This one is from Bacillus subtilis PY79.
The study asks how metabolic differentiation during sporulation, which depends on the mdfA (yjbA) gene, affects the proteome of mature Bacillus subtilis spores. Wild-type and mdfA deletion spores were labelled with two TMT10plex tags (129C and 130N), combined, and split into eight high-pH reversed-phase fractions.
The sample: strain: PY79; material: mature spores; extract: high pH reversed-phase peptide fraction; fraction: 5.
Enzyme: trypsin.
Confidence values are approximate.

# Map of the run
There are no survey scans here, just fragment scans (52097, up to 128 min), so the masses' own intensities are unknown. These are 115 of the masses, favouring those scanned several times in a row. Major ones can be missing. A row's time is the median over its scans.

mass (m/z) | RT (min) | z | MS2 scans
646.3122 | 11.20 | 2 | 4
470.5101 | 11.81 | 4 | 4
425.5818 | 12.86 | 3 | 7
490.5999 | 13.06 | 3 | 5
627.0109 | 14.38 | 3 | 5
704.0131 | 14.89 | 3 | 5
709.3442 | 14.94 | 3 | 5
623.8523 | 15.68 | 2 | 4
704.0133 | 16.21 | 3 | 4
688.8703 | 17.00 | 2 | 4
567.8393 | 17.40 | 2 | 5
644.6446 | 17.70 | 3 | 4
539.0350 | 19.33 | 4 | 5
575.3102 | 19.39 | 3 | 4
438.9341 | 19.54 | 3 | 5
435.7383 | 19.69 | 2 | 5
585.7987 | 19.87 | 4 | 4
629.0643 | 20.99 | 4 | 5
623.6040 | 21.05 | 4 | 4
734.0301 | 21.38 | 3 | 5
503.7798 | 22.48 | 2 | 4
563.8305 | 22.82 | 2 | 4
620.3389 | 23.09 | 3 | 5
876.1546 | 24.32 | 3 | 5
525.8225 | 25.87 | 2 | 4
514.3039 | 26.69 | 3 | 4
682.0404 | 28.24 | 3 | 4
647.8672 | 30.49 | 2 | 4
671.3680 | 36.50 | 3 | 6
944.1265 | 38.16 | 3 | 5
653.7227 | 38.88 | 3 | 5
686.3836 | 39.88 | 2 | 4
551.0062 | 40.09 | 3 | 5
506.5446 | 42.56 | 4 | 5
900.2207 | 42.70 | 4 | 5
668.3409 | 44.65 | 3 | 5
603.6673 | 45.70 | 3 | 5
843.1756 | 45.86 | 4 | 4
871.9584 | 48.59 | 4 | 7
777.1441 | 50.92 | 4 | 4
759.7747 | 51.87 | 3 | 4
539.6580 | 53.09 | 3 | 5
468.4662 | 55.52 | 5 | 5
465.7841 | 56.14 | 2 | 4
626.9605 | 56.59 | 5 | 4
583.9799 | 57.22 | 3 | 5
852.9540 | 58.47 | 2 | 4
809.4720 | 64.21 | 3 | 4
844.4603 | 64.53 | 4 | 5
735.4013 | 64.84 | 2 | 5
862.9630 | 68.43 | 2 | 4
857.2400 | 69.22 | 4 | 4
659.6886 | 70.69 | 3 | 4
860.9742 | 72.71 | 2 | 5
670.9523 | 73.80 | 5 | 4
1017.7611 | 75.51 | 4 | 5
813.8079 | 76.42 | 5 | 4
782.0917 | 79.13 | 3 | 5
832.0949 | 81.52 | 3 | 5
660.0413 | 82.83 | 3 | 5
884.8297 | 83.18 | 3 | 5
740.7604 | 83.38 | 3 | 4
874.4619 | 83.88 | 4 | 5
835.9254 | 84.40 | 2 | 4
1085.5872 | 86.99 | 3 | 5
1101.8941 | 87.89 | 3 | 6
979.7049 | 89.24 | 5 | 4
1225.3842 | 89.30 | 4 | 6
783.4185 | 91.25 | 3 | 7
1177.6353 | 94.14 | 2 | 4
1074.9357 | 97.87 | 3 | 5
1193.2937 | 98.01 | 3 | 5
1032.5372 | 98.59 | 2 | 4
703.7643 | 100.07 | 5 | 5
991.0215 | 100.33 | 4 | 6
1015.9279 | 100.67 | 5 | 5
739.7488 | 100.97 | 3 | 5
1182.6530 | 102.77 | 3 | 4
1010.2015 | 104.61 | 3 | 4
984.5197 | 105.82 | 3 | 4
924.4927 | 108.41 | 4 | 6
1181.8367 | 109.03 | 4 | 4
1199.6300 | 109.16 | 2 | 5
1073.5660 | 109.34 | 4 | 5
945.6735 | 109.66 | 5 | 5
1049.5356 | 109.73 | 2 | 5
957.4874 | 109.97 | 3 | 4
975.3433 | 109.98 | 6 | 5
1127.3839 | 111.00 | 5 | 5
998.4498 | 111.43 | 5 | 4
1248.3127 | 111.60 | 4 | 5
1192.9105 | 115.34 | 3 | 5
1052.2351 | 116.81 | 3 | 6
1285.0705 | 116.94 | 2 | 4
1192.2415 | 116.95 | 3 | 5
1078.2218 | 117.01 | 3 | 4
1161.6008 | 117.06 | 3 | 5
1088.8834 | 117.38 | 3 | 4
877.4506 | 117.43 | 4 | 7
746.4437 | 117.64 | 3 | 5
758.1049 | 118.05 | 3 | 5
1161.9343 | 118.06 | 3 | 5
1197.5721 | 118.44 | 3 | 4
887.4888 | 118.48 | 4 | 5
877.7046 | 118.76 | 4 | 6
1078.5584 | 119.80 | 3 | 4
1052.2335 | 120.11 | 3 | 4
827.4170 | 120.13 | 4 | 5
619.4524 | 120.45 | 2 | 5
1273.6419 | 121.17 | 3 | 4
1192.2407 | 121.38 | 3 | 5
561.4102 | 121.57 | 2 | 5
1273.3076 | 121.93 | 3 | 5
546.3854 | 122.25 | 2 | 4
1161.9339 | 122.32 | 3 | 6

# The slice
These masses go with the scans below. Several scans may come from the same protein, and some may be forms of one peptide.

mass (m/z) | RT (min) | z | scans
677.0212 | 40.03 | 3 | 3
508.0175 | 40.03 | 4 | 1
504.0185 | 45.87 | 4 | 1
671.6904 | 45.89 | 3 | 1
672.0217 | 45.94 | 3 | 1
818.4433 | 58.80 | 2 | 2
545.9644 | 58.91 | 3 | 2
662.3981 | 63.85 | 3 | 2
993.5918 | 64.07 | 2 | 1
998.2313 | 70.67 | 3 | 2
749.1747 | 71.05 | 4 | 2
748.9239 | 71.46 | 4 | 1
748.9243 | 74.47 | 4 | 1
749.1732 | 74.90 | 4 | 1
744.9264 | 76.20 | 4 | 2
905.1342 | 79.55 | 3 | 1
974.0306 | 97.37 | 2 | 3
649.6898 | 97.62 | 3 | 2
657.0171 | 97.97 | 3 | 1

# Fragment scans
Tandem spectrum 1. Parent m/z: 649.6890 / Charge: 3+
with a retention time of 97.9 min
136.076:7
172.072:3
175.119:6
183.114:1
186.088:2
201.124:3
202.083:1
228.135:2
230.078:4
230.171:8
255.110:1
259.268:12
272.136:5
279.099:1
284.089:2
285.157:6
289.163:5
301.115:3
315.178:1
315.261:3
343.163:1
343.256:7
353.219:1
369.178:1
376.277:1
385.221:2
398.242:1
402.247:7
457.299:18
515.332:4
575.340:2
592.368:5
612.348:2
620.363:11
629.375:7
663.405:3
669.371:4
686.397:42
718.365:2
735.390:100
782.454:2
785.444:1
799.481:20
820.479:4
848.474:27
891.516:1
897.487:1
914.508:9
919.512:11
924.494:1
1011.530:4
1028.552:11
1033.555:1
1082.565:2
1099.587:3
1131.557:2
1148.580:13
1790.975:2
What each peak is: 175.119 y1 +R; 289.163 y2 +N; 402.247 y3 +L; 515.332 y4 +L; 629.375 y5 +N; 686.397 y6 +G; 799.481 y7 +L; 914.508 y8 +D; 1028.552 y9 +N; 1099.587 y10 +A; 343.256 b1 +[TMT6plex]-I; 457.299 b2 +N; 620.363 b3 +Y; 735.390 b4 +D; 848.474 b5 +L; 919.512 b6 +A; 1033.555 b7 +N; 1148.580 b8 +D; 272.136 y2-NH3; 385.221 y3-NH3; 612.348 y5-NH3; 669.371 y6-NH3; 782.454 y7-NH3; 897.487 y8-NH3; 1011.530 y9-NH3; 1082.565 y10-NH3; 718.365 b4-NH3; 1131.557 b8-NH3; 315.261 a1; 592.368 a3; 820.479 a5; 891.516 a6; 172.072 int. GN; 186.088 int. AN; 202.083 int. ND-CO; 228.135 int. NL; 230.078 int. ND; 279.099 int. YD; 285.157 int. LGN; 301.115 int. AND; 343.163 int. NDL; 398.242 int. LGNL; 136.076 immonium Y; 230.171 tag ion
Proposed peptide: [TMT6plex]-INYDLANDLGNLLNR
Posterior probability: 99%
Close rivals: none in contention
Source protein: Methionine--tRNA ligase (metG, P37465)

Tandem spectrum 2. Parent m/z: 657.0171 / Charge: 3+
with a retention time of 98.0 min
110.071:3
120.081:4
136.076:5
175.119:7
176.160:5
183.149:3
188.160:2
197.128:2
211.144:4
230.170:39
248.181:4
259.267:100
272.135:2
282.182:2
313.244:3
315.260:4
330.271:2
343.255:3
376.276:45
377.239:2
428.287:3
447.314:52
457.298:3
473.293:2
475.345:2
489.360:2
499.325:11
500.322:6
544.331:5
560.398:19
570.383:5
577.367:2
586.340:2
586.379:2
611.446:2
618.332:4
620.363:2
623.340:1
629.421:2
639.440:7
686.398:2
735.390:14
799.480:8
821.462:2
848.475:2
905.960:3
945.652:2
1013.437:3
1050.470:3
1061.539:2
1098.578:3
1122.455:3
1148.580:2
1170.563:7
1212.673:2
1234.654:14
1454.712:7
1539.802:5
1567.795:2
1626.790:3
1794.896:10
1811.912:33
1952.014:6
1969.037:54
Relative to scan 1, the neutral mass is about 21.98 Da heavier. The peaks in common include scan 1's b1, b2, b3, b4, b5, y1, y6 and y7. Shifted by that mass: that scan's b8 to 1170.563.
What each peak is: 175.119 y1 +R; 686.398 y6; 799.480 y7 +L; 1234.654 y11; 1626.790 y14 +NYD; 343.255 b1 +[TMT6plex]-I; 457.298 b2 +N; 620.363 b3 +Y; 735.390 b4 +D; 848.475 b5 +L; 1170.563 b8 +AND[Cation:Na]; 1454.712 b11 +LGN; 1567.795 b12 +L; 272.135 y2-NH3; 315.260 a1; 1539.802 a12; 1969.037 prec; 136.076 immonium Y; 230.170 tag ion
Proposed peptide: [TMT6plex]-INYDLANDLGNLLNR with a sodium ion in place of a proton (+21.982 Da) (unlocalised)
Posterior probability: 90%
Close rivals: none in contention
Source protein: Methionine--tRNA ligase (metG, P37465)

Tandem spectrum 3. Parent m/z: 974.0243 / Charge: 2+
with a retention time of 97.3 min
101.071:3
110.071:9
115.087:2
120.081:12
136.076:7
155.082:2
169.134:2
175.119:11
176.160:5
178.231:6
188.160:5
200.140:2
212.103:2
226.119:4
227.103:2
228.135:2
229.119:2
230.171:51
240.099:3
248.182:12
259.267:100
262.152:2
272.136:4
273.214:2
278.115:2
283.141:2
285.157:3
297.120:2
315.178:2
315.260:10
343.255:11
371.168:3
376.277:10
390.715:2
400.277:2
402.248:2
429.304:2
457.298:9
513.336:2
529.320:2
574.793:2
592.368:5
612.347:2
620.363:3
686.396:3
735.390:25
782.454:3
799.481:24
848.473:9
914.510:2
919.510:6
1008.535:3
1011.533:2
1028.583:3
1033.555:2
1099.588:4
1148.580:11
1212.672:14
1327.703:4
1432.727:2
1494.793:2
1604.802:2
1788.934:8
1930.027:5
Same neutral mass as scan 1, at another charge. Shared peaks include scan 1's b7, b8, y1, y3, y6, y7, y8 and y10.
What each peak is: 175.119 y1 +R; 402.248 y3 +LN; 686.396 y6 +GNL; 799.481 y7 +L; 914.510 y8 +D; 1099.588 y10 +AN; 1212.672 y11 +L; 1327.703 y12 +D; 1604.802 y14 +NY; 343.255 b1 +[TMT6plex]-I; 457.298 b2 +N; 620.363 b3 +Y; 735.390 b4 +D; 848.473 b5 +L; 919.510 b6 +A; 1033.555 b7 +N; 1148.580 b8 +D; 1432.727 b11 +LGN; 272.136 y2-NH3; 612.347 y5-NH3; 782.454 y7-NH3; 1011.533 y9-NH3; 315.260 a1; 429.304 a2; 592.368 a3; 285.157 int. LGN; 136.076 immonium Y; 230.171 tag ion
Proposed peptide: [TMT6plex]-INYDLANDLGNLLNR
Posterior probability: 99%
Close rivals: none in contention
Source protein: Methionine--tRNA ligase (metG, P37465)

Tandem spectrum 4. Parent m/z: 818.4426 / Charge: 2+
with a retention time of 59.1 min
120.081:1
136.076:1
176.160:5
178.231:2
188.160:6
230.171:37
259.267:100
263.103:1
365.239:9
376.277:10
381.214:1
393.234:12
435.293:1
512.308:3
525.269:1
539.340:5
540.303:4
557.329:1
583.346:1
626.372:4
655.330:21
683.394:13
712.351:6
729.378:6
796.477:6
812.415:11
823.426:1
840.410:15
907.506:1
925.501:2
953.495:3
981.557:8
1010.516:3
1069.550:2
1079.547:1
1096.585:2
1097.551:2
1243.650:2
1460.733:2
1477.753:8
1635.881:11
What each peak is: 376.277 y1 +K[TMT6plex]; 539.340 y2 +Y; 626.372 y3 +S; 683.394 y4 +G; 796.477 y5 +I; 981.557 y7 +GQ; 1096.585 y8 +D; 1243.650 y9 +F; 393.234 b1 +[TMT6plex]-Y; 540.303 b2 +F; 655.330 b3 +D; 712.351 b4 +G; 840.410 b5 +Q; 953.495 b6 +I; 1010.516 b7 +G; 1097.551 b8 +S; 907.506 y6-NH3; 1079.547 b8-H2O; 365.239 a1; 512.308 a2; 812.415 a5; 925.501 a6; 1069.550 a8; 1635.881 prec; 263.103 int. FD; 120.081 immonium F; 136.076 immonium Y; 230.171 tag ion
Proposed peptide: [TMT6plex]-YFDGQIGSYK[TMT6plex]
Posterior probability: 99%
Close rivals: none in contention
Source protein: Methionine--tRNA ligase (metG, P37465)

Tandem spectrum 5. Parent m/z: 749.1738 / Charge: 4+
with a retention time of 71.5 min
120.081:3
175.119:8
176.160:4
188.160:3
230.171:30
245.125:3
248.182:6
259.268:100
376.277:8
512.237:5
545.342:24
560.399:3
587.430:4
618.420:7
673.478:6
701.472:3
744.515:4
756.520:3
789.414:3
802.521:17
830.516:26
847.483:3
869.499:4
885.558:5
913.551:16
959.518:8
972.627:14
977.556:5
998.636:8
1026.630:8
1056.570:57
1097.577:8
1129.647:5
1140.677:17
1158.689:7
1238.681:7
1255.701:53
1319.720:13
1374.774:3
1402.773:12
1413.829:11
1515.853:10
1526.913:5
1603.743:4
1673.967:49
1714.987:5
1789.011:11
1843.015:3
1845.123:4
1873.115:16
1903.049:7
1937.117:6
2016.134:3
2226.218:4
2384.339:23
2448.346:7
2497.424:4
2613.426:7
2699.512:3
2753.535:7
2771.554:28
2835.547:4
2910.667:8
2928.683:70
What each peak is: 175.119 y1 +R; 545.342 y5; 789.414 y7 +ED; 959.518 y9 +GL; 1056.570 y10 +P; 1413.829 y11 +K[TMT6plex]; 1526.913 y12 +I; 1789.011 y14 +N[Deamidated]F; 1903.049 y15 +N; 2016.134 y16 +I; 587.430 b1 +[TMT6plex]-K[TMT6plex]; 701.472 b2 +N; 830.516 b3 +E; 977.556 b4 +M[Oxidation]; 1937.117 b10; 2448.346 b15; 245.125 y2-NH3; 913.551 b4-CH4SO; 1026.630 b5-CH4SO; 1140.677 b6-CH4SO; 1255.701 b7-CH4SO; 1402.773 b8-CH4SO; 1515.853 b9-CH4SO; 1873.115 b10-CH4SO; 2384.339 b15-CH4SO; 2497.424 b16-CH4SO; 673.478 a2; 802.521 a3; 512.237 int. PGLED; 618.420 int. FIK[TMT6plex]; 120.081 immonium F; 230.171 tag ion
Proposed peptide: [TMT6plex]-K[TMT6plex]NEM[Oxidation]INN[Deamidated]FIK[TMT6plex]PGLEDLAVSR as its M+1 isotope
Posterior probability: 90%
Close rivals: none in contention
Source protein: Methionine--tRNA ligase (metG, P37465)

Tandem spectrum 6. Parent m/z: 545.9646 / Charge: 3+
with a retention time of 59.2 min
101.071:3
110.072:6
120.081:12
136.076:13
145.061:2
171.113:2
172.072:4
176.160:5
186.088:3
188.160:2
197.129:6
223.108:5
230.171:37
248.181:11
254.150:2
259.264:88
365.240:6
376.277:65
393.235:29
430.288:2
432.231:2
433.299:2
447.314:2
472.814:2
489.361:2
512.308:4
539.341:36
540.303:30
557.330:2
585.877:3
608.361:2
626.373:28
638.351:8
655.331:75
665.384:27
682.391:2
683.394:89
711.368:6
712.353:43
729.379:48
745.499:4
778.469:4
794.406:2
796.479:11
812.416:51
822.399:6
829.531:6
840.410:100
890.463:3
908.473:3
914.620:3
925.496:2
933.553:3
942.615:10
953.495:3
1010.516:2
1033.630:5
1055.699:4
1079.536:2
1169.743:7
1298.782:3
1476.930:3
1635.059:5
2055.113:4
Same neutral mass as scan 4, in a different charge state and at about the same time. Recurring here: that scan's b5, b6, b7, y1, y2, y3, y4 and y5.
What each peak is: 376.277 y1 +K[TMT6plex]; 539.341 y2 +Y; 626.373 y3 +S; 683.394 y4 +G; 796.479 y5 +I; 393.235 b1 +[TMT6plex]-Y; 540.303 b2 +F; 655.331 b3 +D; 712.353 b4 +G; 840.410 b5 +Q; 953.495 b6 +I; 1010.516 b7 +G; 608.361 y3-H2O; 665.384 y4-H2O; 778.469 y5-H2O; 822.399 b5-H2O; 1079.536 b8-H2O; 365.240 a1; 512.308 a2; 812.416 a5; 925.496 a6; 145.061 int. GS; 171.113 int. IG; 186.088 int. GQ; 101.071 immonium Q; 120.081 immonium F; 136.076 immonium Y; 230.171 tag ion
Proposed peptide: [TMT6plex]-YFDGQIGSYK[TMT6plex]
Posterior probability: 99%
Close rivals: none in contention
Source protein: Methionine--tRNA ligase (metG, P37465)

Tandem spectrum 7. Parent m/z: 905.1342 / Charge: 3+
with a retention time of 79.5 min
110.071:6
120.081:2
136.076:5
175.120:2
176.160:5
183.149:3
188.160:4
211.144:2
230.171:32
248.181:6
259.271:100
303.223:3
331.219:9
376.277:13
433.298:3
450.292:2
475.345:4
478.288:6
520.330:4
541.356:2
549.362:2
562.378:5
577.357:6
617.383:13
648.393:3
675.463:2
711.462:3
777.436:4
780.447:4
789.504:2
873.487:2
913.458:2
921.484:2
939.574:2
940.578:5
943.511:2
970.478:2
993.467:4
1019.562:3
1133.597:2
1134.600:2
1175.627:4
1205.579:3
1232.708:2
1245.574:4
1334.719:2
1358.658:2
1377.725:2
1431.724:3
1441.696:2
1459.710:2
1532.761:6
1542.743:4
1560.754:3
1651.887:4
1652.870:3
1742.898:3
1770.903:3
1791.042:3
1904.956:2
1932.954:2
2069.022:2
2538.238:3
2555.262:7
What each peak is: 376.277 y1 +K[TMT6plex]; 433.298 y2 +G; 520.330 y3 +S; 617.383 y4 +P; 780.447 y5 +Y; 943.511 y6 +Y; 1245.574 b8; 1358.658 b9 +I; 1459.710 b10 +T; 1560.754 b11 +T; 1770.903 b13 +PI; 1441.696 b10-H2O; 1542.743 b11-H2O; 1532.761 a11; 1742.898 a13; 120.081 immonium F; 136.076 immonium Y; 230.171 tag ion
Proposed peptide: [TMT6plex]-PQENNTFYITTPIYYPSGK[TMT6plex], carrying a sodium ion in place of a proton (+21.982 Da) at an undetermined site
Posterior probability: 90%
Close rivals: none in contention
Source protein: Methionine--tRNA ligase (metG, P37465)

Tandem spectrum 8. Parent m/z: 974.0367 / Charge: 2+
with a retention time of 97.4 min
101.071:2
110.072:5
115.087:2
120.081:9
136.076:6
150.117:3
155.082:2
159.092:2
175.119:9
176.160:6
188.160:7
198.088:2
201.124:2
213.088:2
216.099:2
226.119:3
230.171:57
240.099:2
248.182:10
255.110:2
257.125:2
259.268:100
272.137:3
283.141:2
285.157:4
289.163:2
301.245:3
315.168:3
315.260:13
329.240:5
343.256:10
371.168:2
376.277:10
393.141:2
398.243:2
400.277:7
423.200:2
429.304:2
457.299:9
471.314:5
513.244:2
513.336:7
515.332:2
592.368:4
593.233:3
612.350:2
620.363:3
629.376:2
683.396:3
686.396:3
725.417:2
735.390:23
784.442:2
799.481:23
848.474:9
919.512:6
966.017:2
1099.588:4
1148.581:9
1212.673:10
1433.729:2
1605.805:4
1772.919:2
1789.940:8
Same neutral mass as scan 1, at another charge. The peaks in common include scan 1's b8, y1, y2, y4, y5, y6, y7 and y10.
What each peak is: 175.119 y1 +R; 289.163 y2 +N; 515.332 y4 +LL; 629.376 y5 +N; 686.396 y6 +G; 799.481 y7 +L; 1099.588 y10 +AND; 1212.673 y11 +L; 343.256 b1 +[TMT6plex]-I; 457.299 b2 +N; 620.363 b3 +Y; 735.390 b4 +D; 848.474 b5 +L; 919.512 b6 +A; 1148.581 b8 +ND; 272.137 y2-NH3; 612.350 y5-NH3; 315.260 a1; 429.304 a2; 592.368 a3; 285.157 int. LGN; 393.141 int. NYD; 398.243 int. LGNL; 136.076 immonium Y; 230.171 tag ion
Proposed peptide: [TMT6plex]-INYDLANDLGNLLNR
Posterior probability: 90%
Close rivals: none in contention
Source protein: Methionine--tRNA ligase (metG, P37465)

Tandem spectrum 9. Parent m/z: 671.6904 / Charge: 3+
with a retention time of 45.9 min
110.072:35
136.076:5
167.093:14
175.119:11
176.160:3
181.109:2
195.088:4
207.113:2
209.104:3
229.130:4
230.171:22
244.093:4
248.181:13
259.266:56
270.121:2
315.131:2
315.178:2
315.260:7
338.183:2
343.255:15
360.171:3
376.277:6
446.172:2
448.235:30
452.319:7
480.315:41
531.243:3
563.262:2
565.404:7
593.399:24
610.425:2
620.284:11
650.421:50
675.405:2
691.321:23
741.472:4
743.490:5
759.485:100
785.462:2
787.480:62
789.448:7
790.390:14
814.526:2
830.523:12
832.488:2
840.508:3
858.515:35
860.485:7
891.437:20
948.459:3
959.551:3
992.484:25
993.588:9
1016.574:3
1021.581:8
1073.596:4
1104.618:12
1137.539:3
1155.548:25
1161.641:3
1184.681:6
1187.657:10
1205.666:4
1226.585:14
What each peak is: 175.119 y1 +R; 448.235 y4 +AMA; 563.262 y5 +D; 620.284 y6 +G; 691.321 y7 +A; 790.390 y8 +V; 891.437 y9 +T; 992.484 y10 +T; 1155.548 y11 +Y; 1226.585 y12 +A; 343.255 b1 +[TMT6plex]-L; 480.315 b2 +H; 593.399 b3 +I; 650.421 b4 +G; 787.480 b5 +H; 858.515 b6 +A; 1021.581 b7 +Y; 229.130 y2-NH3; 360.171 y3-NH3; 1137.539 y11-H2O; 840.508 b6-H2O; 1104.618 b8-H2O; 1205.666 b9-H2O; 315.260 a1; 452.319 a2; 565.404 a3; 759.485 a5; 830.523 a6; 993.588 a7; 167.093 int. GH-CO; 181.109 int. HA-CO; 195.088 int. GH; 209.104 int. HA; 244.093 int. AGD; 315.131 int. AGDA; 110.072 immonium H; 136.076 immonium Y; 230.171 tag ion
Proposed peptide: [TMT6plex]-LHIGHAYTTVAGDAMAR
Posterior probability: 99%
Close rivals: none in contention
Source protein: Methionine--tRNA ligase (metG, P37465)

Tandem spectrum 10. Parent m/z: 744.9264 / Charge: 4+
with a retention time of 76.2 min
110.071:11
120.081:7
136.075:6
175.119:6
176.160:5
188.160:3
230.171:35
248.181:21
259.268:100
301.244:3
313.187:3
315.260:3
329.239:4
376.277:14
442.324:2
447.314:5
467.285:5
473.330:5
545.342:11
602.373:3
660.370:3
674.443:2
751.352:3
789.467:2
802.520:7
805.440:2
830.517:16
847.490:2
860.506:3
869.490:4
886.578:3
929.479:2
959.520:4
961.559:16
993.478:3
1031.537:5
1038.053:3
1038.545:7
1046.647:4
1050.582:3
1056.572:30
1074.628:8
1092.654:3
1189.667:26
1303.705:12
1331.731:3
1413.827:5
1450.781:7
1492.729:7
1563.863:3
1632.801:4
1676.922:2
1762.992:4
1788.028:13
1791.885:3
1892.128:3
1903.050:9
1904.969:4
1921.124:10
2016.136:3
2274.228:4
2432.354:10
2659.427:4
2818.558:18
What each peak is: 175.119 y1 +R; 545.342 y5; 660.370 y6 +D; 959.520 y9 +GLE; 1056.572 y10 +P; 1413.827 y11 +K[TMT6plex]; 1788.028 y14 +NFI; 1903.050 y15 +N[Deamidated]; 2016.136 y16 +I; 830.517 b3 +[TMT6plex]-K[TMT6plex]NE; 961.559 b4 +M; 1189.667 b6 +IN[Deamidated]; 1303.705 b7 +N; 1450.781 b8 +F; 1563.863 b9 +I; 1921.124 b10 +K[TMT6plex]; 2432.354 b15; 802.520 a3; 120.081 immonium F; 230.171 tag ion
Proposed peptide: [TMT6plex]-K[TMT6plex]NEMIN[Deamidated]NFIK[TMT6plex]PGLEDLAVSR
Posterior probability: 98%
Close rivals: none in contention
Source protein: Methionine--tRNA ligase (metG, P37465)

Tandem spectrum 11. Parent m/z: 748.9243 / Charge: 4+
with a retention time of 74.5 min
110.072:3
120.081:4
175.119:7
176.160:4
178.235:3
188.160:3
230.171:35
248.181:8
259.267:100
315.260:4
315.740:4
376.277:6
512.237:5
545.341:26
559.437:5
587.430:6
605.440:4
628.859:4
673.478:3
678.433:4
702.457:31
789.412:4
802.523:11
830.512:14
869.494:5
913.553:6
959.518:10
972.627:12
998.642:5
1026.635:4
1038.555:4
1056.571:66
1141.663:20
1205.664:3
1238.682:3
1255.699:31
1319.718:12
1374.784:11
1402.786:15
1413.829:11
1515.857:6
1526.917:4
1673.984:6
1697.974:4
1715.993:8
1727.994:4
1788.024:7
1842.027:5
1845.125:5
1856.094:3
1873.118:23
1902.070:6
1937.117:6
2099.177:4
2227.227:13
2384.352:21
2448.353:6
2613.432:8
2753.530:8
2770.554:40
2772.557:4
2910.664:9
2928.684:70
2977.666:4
Relative to scan 10, this peptide measures about 15.99 Da heavier. The peaks in common include scan 10's y1, y5, y9, y10, y11 and y14. Moved by the same mass: that scan's b6 to 1205.664, b10 to 1937.117, b15 to 2448.353.
What each peak is: 175.119 y1 +R; 545.341 y5; 789.412 y7 +ED; 959.518 y9 +GL; 1056.571 y10 +P; 1413.829 y11 +K[TMT6plex]; 1526.917 y12 +I; 1673.984 y13 +F; 1788.024 y14 +N; 1902.070 y15 +N; 587.430 b1 +[TMT6plex]-K[TMT6plex]; 702.457 b2 +N[Deamidated]; 1205.664 b6; 1937.117 b10; 2448.353 b15; 1038.555 y10-H2O; 2227.227 y18-CH4SO; 1141.663 b6-CH4SO; 1402.786 b8-CH4SO; 1515.857 b9-CH4SO; 1873.118 b10-CH4SO; 2384.352 b15-CH4SO; 559.437 a1; 512.237 int. PGLED; 120.081 immonium F; 230.171 tag ion
Proposed peptide: [TMT6plex]-K[TMT6plex]N[Deamidated]EM[Oxidation]INNFIK[TMT6plex]PGLEDLAVSR
Posterior probability: 65%
Close rivals: [TMT6plex]-K[TMT6plex]NEM[Oxidation]IN[Deamidated]NFIK[TMT6plex]PGLEDLAVSR - 30%
Source protein: Methionine--tRNA ligase (metG, P37465)

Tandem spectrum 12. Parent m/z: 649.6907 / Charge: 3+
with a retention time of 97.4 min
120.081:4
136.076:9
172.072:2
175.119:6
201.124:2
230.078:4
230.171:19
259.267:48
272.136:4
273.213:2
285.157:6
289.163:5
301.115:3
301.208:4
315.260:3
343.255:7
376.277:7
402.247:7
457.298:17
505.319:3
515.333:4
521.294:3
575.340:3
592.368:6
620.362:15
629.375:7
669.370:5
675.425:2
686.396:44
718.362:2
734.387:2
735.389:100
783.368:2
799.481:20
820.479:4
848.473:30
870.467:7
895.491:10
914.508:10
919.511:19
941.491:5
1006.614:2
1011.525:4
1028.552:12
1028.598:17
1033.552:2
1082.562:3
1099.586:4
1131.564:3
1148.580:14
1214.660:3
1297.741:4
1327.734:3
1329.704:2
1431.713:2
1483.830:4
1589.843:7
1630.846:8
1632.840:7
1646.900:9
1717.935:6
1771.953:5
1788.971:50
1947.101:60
The same precursor as scan 1. Shared peaks include scan 1's y3, y4, y5, y6, y7, y8, y9 and y10.
What each peak is: 175.119 y1 +R; 289.163 y2 +N; 402.247 y3 +L; 515.333 y4 +L; 629.375 y5 +N; 686.396 y6 +G; 799.481 y7 +L; 914.508 y8 +D; 1028.552 y9 +N; 1099.586 y10 +A; 343.255 b1 +[TMT6plex]-I; 457.298 b2 +N; 620.362 b3 +Y; 735.389 b4 +D; 848.473 b5 +L; 919.511 b6 +A; 1033.552 b7 +N; 1148.580 b8 +D; 272.136 y2-NH3; 669.370 y6-NH3; 1011.525 y9-NH3; 1082.562 y10-NH3; 718.362 b4-NH3; 1131.564 b8-NH3; 315.260 a1; 592.368 a3; 820.479 a5; 172.072 int. GN; 230.078 int. ND; 285.157 int. LGN; 301.115 int. AND; 136.076 immonium Y; 230.171 tag ion
Proposed peptide: [TMT6plex]-INYDLANDLGNLLNR
Posterior probability: 99%
Close rivals: none in contention
Source protein: Methionine--tRNA ligase (metG, P37465)

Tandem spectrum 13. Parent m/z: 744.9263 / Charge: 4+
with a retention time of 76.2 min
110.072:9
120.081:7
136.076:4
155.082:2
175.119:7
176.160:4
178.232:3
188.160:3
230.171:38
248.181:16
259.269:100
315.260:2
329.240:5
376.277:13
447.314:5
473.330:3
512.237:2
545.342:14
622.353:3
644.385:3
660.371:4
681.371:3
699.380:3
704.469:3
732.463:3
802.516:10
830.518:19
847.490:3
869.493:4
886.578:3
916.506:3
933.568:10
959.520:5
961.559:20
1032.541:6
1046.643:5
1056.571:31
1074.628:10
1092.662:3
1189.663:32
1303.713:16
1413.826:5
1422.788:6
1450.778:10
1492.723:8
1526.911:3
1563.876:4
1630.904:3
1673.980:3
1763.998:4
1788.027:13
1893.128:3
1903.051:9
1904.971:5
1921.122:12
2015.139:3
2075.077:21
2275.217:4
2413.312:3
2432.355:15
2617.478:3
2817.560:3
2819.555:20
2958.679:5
Same precursor as scan 10 and at about the same time. The peaks in common include scan 10's y1, y5, y6, y9, y10, y11, y14 and y15.
What each peak is: 175.119 y1 +R; 545.342 y5; 660.371 y6 +D; 959.520 y9 +GLE; 1056.571 y10 +P; 1413.826 y11 +K[TMT6plex]; 1526.911 y12 +I; 1673.980 y13 +F; 1788.027 y14 +N; 1903.051 y15 +N[Deamidated]; 830.518 b3 +[TMT6plex]-K[TMT6plex]NE; 961.559 b4 +M; 1074.628 b5 +I; 1189.663 b6 +N[Deamidated]; 1303.713 b7 +N; 1450.778 b8 +F; 1563.876 b9 +I; 1921.122 b10 +K[TMT6plex]; 2432.355 b15; 802.516 a3; 1046.643 a5; 1422.788 a8; 1893.128 a10; 155.082 int. PG; 512.237 int. PGLED; 732.463 int. NFIK[TMT6plex]; 120.081 immonium F; 230.171 tag ion
Proposed peptide: [TMT6plex]-K[TMT6plex]NEMIN[Deamidated]NFIK[TMT6plex]PGLEDLAVSR
Posterior probability: 95%
Close rivals: none in contention
Source protein: Methionine--tRNA ligase (metG, P37465)

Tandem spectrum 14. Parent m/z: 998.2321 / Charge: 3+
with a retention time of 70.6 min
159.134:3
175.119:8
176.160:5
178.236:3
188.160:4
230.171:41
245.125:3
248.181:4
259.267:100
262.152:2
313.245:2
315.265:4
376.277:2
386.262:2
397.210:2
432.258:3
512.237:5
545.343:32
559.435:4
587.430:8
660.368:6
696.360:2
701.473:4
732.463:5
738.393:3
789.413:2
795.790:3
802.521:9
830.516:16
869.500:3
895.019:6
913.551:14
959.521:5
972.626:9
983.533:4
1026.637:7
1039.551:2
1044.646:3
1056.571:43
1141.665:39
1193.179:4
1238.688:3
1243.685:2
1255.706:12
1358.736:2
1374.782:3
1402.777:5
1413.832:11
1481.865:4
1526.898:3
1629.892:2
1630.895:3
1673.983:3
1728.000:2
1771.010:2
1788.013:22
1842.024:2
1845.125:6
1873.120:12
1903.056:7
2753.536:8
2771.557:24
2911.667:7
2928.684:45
Relative to scan 10, the neutral mass is about 16.00 Da heavier. Shared peaks include scan 10's y1, y5, y6, y9, y10, y11, y14 and y15.
What each peak is: 175.119 y1 +R; 262.152 y2 +S; 432.258 y4 +AV; 545.343 y5 +L; 660.368 y6 +D; 789.413 y7 +E; 959.521 y9 +GL; 1056.571 y10 +P; 1413.832 y11 +K[TMT6plex]; 1673.983 y13 +FI; 1788.013 y14 +N; 1903.056 y15 +N[Deamidated]; 587.430 b1 +[TMT6plex]-K[TMT6plex]; 701.473 b2 +N; 830.516 b3 +E; 245.125 y2-NH3; 1039.551 y10-NH3; 1771.010 y14-NH3; 913.551 b4-CH4SO; 1026.637 b5-CH4SO; 1141.665 b6-CH4SO; 1255.706 b7-CH4SO; 1402.777 b8-CH4SO; 1873.120 b10-CH4SO; 559.435 a1; 802.521 a3; 397.210 int. PGLE; 512.237 int. PGLED; 732.463 int. NFIK[TMT6plex]; 230.171 tag ion
Proposed peptide: [TMT6plex]-K[TMT6plex]NEM[Oxidation]IN[Deamidated]NFIK[TMT6plex]PGLEDLAVSR
Posterior probability: 80%
Close rivals: none in contention
Source protein: Methionine--tRNA ligase (metG, P37465), if the peptide is right

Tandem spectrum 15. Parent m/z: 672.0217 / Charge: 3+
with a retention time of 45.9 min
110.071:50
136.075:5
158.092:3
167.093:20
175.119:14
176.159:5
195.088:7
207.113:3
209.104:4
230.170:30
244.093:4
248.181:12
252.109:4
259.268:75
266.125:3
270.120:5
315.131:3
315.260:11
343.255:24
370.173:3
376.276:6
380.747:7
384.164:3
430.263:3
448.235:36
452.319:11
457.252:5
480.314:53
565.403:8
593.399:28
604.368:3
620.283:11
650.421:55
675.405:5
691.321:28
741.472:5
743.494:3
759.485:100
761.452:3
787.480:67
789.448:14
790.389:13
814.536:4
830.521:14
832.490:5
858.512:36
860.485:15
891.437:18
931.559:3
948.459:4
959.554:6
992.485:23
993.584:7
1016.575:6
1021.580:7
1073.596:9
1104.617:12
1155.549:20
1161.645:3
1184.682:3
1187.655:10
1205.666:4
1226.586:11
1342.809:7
What each peak is: 175.119 y1 +R; 448.235 y4 +AMA; 620.283 y6 +GD; 691.321 y7 +A; 790.389 y8 +V; 891.437 y9 +T; 992.485 y10 +T; 1155.549 y11 +Y; 1226.586 y12 +A; 343.255 b1 +[TMT6plex]-L; 480.314 b2 +H; 593.399 b3 +I; 650.421 b4 +G; 787.480 b5 +H; 858.512 b6 +A; 1021.580 b7 +Y; 158.092 y1-NH3; 1104.617 b8-H2O; 1205.666 b9-H2O; 315.260 a1; 452.319 a2; 565.403 a3; 759.485 a5; 830.521 a6; 993.584 a7; 167.093 int. GH-CO; 195.088 int. GH; 209.104 int. HA; 244.093 int. AGD; 266.125 int. GHA; 315.131 int. AGDA; 110.071 immonium H; 136.075 immonium Y; 230.170 tag ion
Proposed peptide: [TMT6plex]-LHIGHAYTTVAGDAMAR as its M+1 isotope
Posterior probability: 99%
Close rivals: none in contention
Source protein: Methionine--tRNA ligase (metG, P37465)

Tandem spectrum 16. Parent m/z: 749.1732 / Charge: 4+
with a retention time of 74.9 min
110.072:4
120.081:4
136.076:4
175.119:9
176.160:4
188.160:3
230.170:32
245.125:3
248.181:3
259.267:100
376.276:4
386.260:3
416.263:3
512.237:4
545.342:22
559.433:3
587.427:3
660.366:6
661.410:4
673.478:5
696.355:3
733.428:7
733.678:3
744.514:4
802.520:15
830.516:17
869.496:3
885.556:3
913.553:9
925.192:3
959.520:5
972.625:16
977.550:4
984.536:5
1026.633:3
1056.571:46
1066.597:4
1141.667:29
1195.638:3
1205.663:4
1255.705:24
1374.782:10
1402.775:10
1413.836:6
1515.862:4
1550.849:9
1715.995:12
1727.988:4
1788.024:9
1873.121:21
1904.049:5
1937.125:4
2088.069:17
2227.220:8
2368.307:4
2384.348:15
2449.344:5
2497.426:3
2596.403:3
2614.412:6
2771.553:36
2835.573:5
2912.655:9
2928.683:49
What each peak is: 175.119 y1 +R; 545.342 y5; 660.366 y6 +D; 959.520 y9 +GLE; 1056.571 y10 +P; 1413.836 y11 +K[TMT6plex]; 1788.024 y14 +NFI; 587.427 b1 +[TMT6plex]-K[TMT6plex]; 830.516 b3 +NE; 977.550 b4 +M[Oxidation]; 1205.663 b6 +IN[Deamidated]; 1937.125 b10; 245.125 y2-NH3; 913.553 b4-CH4SO; 1026.633 b5-CH4SO; 1141.667 b6-CH4SO; 1255.705 b7-CH4SO; 1402.775 b8-CH4SO; 1515.862 b9-CH4SO; 1873.121 b10-CH4SO; 2384.348 b15-CH4SO; 2497.426 b16-CH4SO; 559.433 a1; 673.478 a2; 802.520 a3; 512.237 int. PGLED; 120.081 immonium F; 230.170 tag ion
Proposed peptide: [TMT6plex]-K[TMT6plex]NEM[Oxidation]IN[Deamidated]NFIK[TMT6plex]PGLEDLAVSR as its M+1 isotope
Posterior probability: 90%
Close rivals: none in contention
Source protein: Methionine--tRNA ligase (metG, P37465)

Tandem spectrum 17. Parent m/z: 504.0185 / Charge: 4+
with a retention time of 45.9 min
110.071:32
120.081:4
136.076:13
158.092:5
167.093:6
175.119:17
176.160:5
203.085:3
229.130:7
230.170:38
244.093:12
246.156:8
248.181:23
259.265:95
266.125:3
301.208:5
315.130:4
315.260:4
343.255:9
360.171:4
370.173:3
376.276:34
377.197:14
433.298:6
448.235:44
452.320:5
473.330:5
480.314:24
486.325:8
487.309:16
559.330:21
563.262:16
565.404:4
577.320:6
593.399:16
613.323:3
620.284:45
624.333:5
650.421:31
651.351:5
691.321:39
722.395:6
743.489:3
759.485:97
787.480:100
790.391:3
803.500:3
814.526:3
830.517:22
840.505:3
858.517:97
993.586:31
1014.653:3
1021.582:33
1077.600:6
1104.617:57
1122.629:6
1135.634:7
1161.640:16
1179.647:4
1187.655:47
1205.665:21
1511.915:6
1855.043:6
Same neutral mass as scan 9, at another charge and at about the same time. The peaks in common include scan 9's b6, b7, y1, y4, y5, y6, y7 and y8.
What each peak is: 175.119 y1 +R; 246.156 y2 +A; 377.197 y3 +M; 448.235 y4 +A; 563.262 y5 +D; 620.284 y6 +G; 691.321 y7 +A; 790.391 y8 +V; 343.255 b1 +[TMT6plex]-L; 480.314 b2 +H; 593.399 b3 +I; 650.421 b4 +G; 787.480 b5 +H; 858.517 b6 +A; 1021.582 b7 +Y; 1122.629 b8 +T; 158.092 y1-NH3; 229.130 y2-NH3; 360.171 y3-NH3; 840.505 b6-H2O; 1104.617 b8-H2O; 1205.665 b9-H2O; 315.260 a1; 452.320 a2; 565.404 a3; 759.485 a5; 830.517 a6; 993.586 a7; 203.085 int. AM; 244.093 int. AGD; 266.125 int. GHA; 315.130 int. AGDA; 110.071 immonium H; 136.076 immonium Y; 230.170 tag ion
Proposed peptide: [TMT6plex]-LHIGHAYTTVAGDAMAR
Posterior probability: 99%
Close rivals: none in contention
Source protein: Methionine--tRNA ligase (metG, P37465)

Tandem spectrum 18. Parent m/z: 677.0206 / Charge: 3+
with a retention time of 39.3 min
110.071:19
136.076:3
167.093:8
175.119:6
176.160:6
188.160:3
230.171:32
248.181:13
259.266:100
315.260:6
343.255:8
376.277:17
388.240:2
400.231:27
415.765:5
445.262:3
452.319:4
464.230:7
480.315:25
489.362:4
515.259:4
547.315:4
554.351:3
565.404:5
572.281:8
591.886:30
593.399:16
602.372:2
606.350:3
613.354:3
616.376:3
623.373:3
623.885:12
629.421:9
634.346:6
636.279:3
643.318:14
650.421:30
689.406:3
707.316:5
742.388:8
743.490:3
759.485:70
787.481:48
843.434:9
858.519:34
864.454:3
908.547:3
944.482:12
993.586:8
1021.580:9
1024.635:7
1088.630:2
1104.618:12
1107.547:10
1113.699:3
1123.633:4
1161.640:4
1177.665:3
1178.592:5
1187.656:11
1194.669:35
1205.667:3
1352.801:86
Compared with scan 9, this peptide measures about 15.99 Da heavier. Shared peaks include scan 9's b1, b2, b3, b4, b5, b6, b7 and y1. Shifted by that mass: scan 9's y4 to 464.230, y6 to 636.279, y7 to 707.316.
What each peak is: 175.119 y1 +R; 464.230 y4 +AM[Oxidation]A; 636.279 y6 +GD; 707.316 y7 +A; 343.255 b1 +[TMT6plex]-L; 480.315 b2 +H; 593.399 b3 +I; 650.421 b4 +G; 787.481 b5 +H; 858.519 b6 +A; 1021.580 b7 +Y; 400.231 y4-CH4SO; 515.259 y5-CH4SO; 572.281 y6-CH4SO; 643.318 y7-CH4SO; 742.388 y8-CH4SO; 843.434 y9-CH4SO; 944.482 y10-CH4SO; 1107.547 y11-CH4SO; 1104.618 b8-H2O; 1205.667 b9-H2O; 315.260 a1; 452.319 a2; 565.404 a3; 759.485 a5; 993.586 a7; 110.071 immonium H; 136.076 immonium Y; 230.171 tag ion
Proposed peptide: [TMT6plex]-LHIGHAYTTVAGDAM[Oxidation]AR
Posterior probability: 99%
Close rivals: none in contention
Source protein: Methionine--tRNA ligase (metG, P37465)

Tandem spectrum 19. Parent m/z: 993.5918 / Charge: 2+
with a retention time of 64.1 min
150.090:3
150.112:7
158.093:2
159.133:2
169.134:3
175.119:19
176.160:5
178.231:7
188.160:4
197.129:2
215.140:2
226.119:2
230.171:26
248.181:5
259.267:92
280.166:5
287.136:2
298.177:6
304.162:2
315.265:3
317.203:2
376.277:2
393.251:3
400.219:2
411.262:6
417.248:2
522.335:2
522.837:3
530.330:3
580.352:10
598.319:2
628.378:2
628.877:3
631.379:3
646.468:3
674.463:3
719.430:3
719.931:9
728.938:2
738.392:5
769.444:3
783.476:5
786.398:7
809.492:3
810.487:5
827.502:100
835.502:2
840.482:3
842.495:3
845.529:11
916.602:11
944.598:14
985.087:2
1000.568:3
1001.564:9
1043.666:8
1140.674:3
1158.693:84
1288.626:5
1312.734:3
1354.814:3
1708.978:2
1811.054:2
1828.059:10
What each peak is: 175.119 y1 +R; 304.162 y2 +E; 417.248 y3 +I; 530.330 y4 +L; 631.379 y5 +T; 827.502 y7 +PV; 1140.674 y10 +VVD; 317.203 b1 +[TMT6plex]-S; 674.463 b2 +K[TMT6plex]; 845.529 b4 +GN; 944.598 b5 +V; 1043.666 b6 +V; 1158.693 b7 +D; 628.378 b8(2+) +P; 1354.814 b9 +V; 158.093 y1-NH3; 287.136 y2-NH3; 400.219 y3-NH3; 809.492 y7-H2O; 719.430 b10-H2O(2+); 646.468 a2; 916.602 a5; 169.134 int. PV-CO; 197.129 int. PV; 215.140 int. TL; 280.166 int. PVT-H2O; 298.177 int. PVT; 411.262 int. PVTL; 230.171 tag ion; 628.877 b8(2+) isotope; 719.931 b10-H2O(2+) isotope
Proposed peptide: [TMT6plex]-SK[TMT6plex]GNVVDPVTLIER as its M+1 isotope
Posterior probability: 99%
Close rivals: none in contention
Source protein: Methionine--tRNA ligase (metG, P37465)

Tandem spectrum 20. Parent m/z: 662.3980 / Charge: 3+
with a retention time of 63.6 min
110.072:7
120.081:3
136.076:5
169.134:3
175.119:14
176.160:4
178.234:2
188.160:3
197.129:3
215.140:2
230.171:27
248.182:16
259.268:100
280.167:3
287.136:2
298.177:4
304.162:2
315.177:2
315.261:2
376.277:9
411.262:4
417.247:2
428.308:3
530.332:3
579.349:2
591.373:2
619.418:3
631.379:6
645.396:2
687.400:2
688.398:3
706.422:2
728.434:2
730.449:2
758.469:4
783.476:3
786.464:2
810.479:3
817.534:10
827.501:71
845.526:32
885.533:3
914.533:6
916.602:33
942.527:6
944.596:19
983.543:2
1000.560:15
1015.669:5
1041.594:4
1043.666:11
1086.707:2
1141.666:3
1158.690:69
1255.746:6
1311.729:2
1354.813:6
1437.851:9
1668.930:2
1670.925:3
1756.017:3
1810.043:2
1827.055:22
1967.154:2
What each peak is: 175.119 y1 +R; 304.162 y2 +E; 417.247 y3 +I; 530.332 y4 +L; 631.379 y5 +T; 730.449 y6 +V; 827.501 y7 +P; 942.527 y8 +D; 1041.594 y9 +V; 1311.729 y12 +GNV; 845.526 b4; 944.596 b5 +V; 1043.666 b6 +V; 1158.690 b7 +D; 1255.746 b8 +P; 1354.813 b9 +V; 728.434 b10(2+) +T; 287.136 y2-NH3; 810.479 y7-NH3; 1141.666 b7-NH3; 1437.851 b10-H2O; 817.534 a4; 916.602 a5; 1015.669 a6; 169.134 int. PV-CO; 197.129 int. PV; 215.140 int. TL; 280.167 int. PVT-H2O; 298.177 int. PVT; 411.262 int. PVTL; 230.171 tag ion
Proposed peptide: [TMT6plex]-SK[TMT6plex]GNVVDPVTLIER
Posterior probability: 99%
Close rivals: none in contention
Source protein: Methionine--tRNA ligase (metG, P37465)

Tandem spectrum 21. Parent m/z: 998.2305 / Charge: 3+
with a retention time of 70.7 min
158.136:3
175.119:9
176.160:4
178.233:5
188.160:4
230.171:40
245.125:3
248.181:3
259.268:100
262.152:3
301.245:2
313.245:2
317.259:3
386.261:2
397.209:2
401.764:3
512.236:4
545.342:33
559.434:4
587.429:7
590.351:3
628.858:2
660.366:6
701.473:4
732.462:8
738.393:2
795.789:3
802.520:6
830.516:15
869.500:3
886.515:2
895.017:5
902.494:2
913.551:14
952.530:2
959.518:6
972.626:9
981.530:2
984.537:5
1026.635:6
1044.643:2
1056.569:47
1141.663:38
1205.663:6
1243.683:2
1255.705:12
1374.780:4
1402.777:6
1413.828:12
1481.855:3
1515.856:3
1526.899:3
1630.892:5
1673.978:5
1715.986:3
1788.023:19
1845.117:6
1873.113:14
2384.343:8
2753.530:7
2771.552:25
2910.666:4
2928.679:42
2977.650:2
Compared with scan 10, the neutral mass is about 15.99 Da heavier. Recurring here: scan 10's b3, y1, y5, y6, y9, y10, y11 and y14. Shifted by that mass: that scan's b6 to 1205.663.
What each peak is: 175.119 y1 +R; 262.152 y2 +S; 545.342 y5 +LAV; 660.366 y6 +D; 902.494 y8 +LE; 959.518 y9 +G; 1056.569 y10 +P; 1413.828 y11 +K[TMT6plex]; 1673.978 y13 +FI; 1788.023 y14 +N; 587.429 b1 +[TMT6plex]-K[TMT6plex]; 701.473 b2 +N; 830.516 b3 +E; 1205.663 b6 +M[Oxidation]IN[Deamidated]; 245.125 y2-NH3; 913.551 b4-CH4SO; 1026.635 b5-CH4SO; 1141.663 b6-CH4SO; 1255.705 b7-CH4SO; 1402.777 b8-CH4SO; 1515.856 b9-CH4SO; 1873.113 b10-CH4SO; 2384.343 b15-CH4SO; 559.434 a1; 802.520 a3; 397.209 int. PGLE; 512.236 int. PGLED; 732.462 int. NFIK[TMT6plex]; 230.171 tag ion
Proposed peptide: [TMT6plex]-K[TMT6plex]NEM[Oxidation]IN[Deamidated]NFIK[TMT6plex]PGLEDLAVSR
Posterior probability: 90%
Close rivals: none in contention
Source protein: Methionine--tRNA ligase (metG, P37465)

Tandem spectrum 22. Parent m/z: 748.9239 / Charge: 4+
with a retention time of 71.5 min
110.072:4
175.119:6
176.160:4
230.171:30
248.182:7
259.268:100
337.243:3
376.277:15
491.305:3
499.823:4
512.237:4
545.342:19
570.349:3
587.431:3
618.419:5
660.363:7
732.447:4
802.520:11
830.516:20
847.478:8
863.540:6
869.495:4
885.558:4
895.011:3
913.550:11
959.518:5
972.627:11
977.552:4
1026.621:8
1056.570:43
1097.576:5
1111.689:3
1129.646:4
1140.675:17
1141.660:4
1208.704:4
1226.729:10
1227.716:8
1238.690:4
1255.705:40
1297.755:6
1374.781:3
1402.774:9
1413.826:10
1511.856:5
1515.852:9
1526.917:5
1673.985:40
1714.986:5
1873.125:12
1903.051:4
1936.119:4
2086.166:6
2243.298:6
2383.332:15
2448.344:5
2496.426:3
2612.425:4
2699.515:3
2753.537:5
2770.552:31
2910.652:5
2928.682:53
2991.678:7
The same neutral mass as scan 21, at another charge. A modification may sit on another residue here, which would move the fragments between the two sites. The peaks in common include that scan's b3, y1, y5, y6, y9, y10, y11 and y13.
What each peak is: 175.119 y1 +R; 545.342 y5; 660.363 y6 +D; 959.518 y9 +GLE; 1056.570 y10 +P; 1413.826 y11 +K[TMT6plex]; 1526.917 y12 +I; 1673.985 y13 +F; 895.011 y14(2+) +N[Deamidated]; 1903.051 y15 +N; 587.431 b1 +[TMT6plex]-K[TMT6plex]; 830.516 b3 +NE; 977.552 b4 +M[Oxidation]; 2448.344 b15; 913.550 b4-CH4SO; 1140.675 b6-CH4SO; 1255.705 b7-CH4SO; 1402.774 b8-CH4SO; 1515.852 b9-CH4SO; 1873.125 b10-CH4SO; 802.520 a3; 512.237 int. PGLED; 618.419 int. FIK[TMT6plex]; 230.171 tag ion
Proposed peptide: [TMT6plex]-K[TMT6plex]NEM[Oxidation]INN[Deamidated]FIK[TMT6plex]PGLEDLAVSR
Posterior probability: 85%
Close rivals: [TMT6plex]-K[TMT6plex]NEM[Oxidation]IN[Deamidated]NFIK[TMT6plex]PGLEDLAVSR - 10%
Source protein: Methionine--tRNA ligase (metG, P37465)

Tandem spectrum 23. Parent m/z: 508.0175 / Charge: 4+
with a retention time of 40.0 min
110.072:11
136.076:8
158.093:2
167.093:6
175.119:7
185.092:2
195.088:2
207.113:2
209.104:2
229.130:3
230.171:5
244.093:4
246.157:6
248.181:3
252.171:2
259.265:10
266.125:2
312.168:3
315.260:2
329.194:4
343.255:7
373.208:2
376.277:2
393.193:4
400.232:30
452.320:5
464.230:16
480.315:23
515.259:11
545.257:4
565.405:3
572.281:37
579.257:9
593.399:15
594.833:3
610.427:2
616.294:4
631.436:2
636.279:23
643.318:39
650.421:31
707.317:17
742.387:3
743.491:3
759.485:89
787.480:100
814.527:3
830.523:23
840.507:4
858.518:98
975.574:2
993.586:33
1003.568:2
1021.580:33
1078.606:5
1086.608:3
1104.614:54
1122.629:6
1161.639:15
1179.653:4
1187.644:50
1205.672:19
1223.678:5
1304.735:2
The same neutral mass as scan 18, in a different charge state. Recurring here: that scan's b4, b5, b6, b7, y1, y4, y6 and y7.
What each peak is: 175.119 y1 +R; 246.157 y2 +A; 393.193 y3 +M[Oxidation]; 464.230 y4 +A; 579.257 y5 +D; 636.279 y6 +G; 707.317 y7 +A; 343.255 b1 +[TMT6plex]-L; 480.315 b2 +H; 593.399 b3 +I; 650.421 b4 +G; 787.480 b5 +H; 858.518 b6 +A; 1021.580 b7 +Y; 1122.629 b8 +T; 1223.678 b9 +T; 158.093 y1-NH3; 229.130 y2-NH3; 329.194 y3-CH4SO; 400.232 y4-CH4SO; 515.259 y5-CH4SO; 572.281 y6-CH4SO; 643.318 y7-CH4SO; 742.387 y8-CH4SO; 840.507 b6-H2O; 1003.568 b7-H2O; 1104.614 b8-H2O; 1205.672 b9-H2O; 1304.735 b10-H2O; 315.260 a1; 452.320 a2; 565.405 a3; 759.485 a5; 830.523 a6; 993.586 a7; 167.093 int. GH-CO; 195.088 int. GH; 209.104 int. HA; 244.093 int. AGD; 266.125 int. GHA; 373.208 int. TTVA; 110.072 immonium H; 136.076 immonium Y; 230.171 tag ion
Proposed peptide: [TMT6plex]-LHIGHAYTTVAGDAM[Oxidation]AR
Posterior probability: 99%
Close rivals: none in contention
Source protein: Methionine--tRNA ligase (metG, P37465)

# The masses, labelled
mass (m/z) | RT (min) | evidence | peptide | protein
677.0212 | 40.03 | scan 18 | [TMT6plex]-LHIGHAYTTVAGDAM[Oxidation]AR | metG
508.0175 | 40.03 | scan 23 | [TMT6plex]-LHIGHAYTTVAGDAM[Oxidation]AR | metG
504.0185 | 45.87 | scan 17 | [TMT6plex]-LHIGHAYTTVAGDAMAR | metG
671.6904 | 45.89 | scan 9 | [TMT6plex]-LHIGHAYTTVAGDAMAR | metG
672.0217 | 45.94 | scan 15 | [TMT6plex]-LHIGHAYTTVAGDAMAR as its M+1 isotope | metG
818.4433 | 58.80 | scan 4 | [TMT6plex]-YFDGQIGSYK[TMT6plex] | metG
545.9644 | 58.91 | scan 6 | [TMT6plex]-YFDGQIGSYK[TMT6plex] | metG
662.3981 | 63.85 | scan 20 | [TMT6plex]-SK[TMT6plex]GNVVDPVTLIER | metG
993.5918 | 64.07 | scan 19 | [TMT6plex]-SK[TMT6plex]GNVVDPVTLIER as its M+1 isotope | metG
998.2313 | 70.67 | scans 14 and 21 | [TMT6plex]-K[TMT6plex]NEM[Oxidation]IN[Deamidated]NFIK[TMT6plex]PGLEDLAVSR | metG
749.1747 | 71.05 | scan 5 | [TMT6plex]-K[TMT6plex]NEM[Oxidation]INN[Deamidated]FIK[TMT6plex]PGLEDLAVSR as its M+1 isotope | metG
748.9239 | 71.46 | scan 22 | [TMT6plex]-K[TMT6plex]NEM[Oxidation]INN[Deamidated]FIK[TMT6plex]PGLEDLAVSR (site uncertain) | metG
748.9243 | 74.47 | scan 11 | [TMT6plex]-K[TMT6plex]N[Deamidated]EM[Oxidation]INNFIK[TMT6plex]PGLEDLAVSR (site uncertain) | metG
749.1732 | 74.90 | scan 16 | [TMT6plex]-K[TMT6plex]NEM[Oxidation]IN[Deamidated]NFIK[TMT6plex]PGLEDLAVSR as its M+1 isotope | metG
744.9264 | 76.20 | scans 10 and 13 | [TMT6plex]-K[TMT6plex]NEMIN[Deamidated]NFIK[TMT6plex]PGLEDLAVSR | metG
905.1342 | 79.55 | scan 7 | [TMT6plex]-PQENNTFYITTPIYYPSGK[TMT6plex] and a sodium ion in place of a proton (+21.982 Da), position not fixed by the fragments | metG
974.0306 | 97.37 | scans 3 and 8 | [TMT6plex]-INYDLANDLGNLLNR | metG
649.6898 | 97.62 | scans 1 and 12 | [TMT6plex]-INYDLANDLGNLLNR | metG
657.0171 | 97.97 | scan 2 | [TMT6plex]-INYDLANDLGNLLNR with a sodium ion in place of a proton (+21.982 Da); the site is not settled | metG

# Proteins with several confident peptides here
- Scans 1, 2, 3, 4, 5, 6, 7, 8, 9, 10, 11, 12, 13, 15, 16, 17, 18, 19, 20, 21, 22 and 23: 6 peptides of Methionine--tRNA ligase (metG, P37465). These scans cover residues 2-37, 201-220, 315-328, 359-373 and 381-390 of its 664 residues. Scan 14 may belong here too.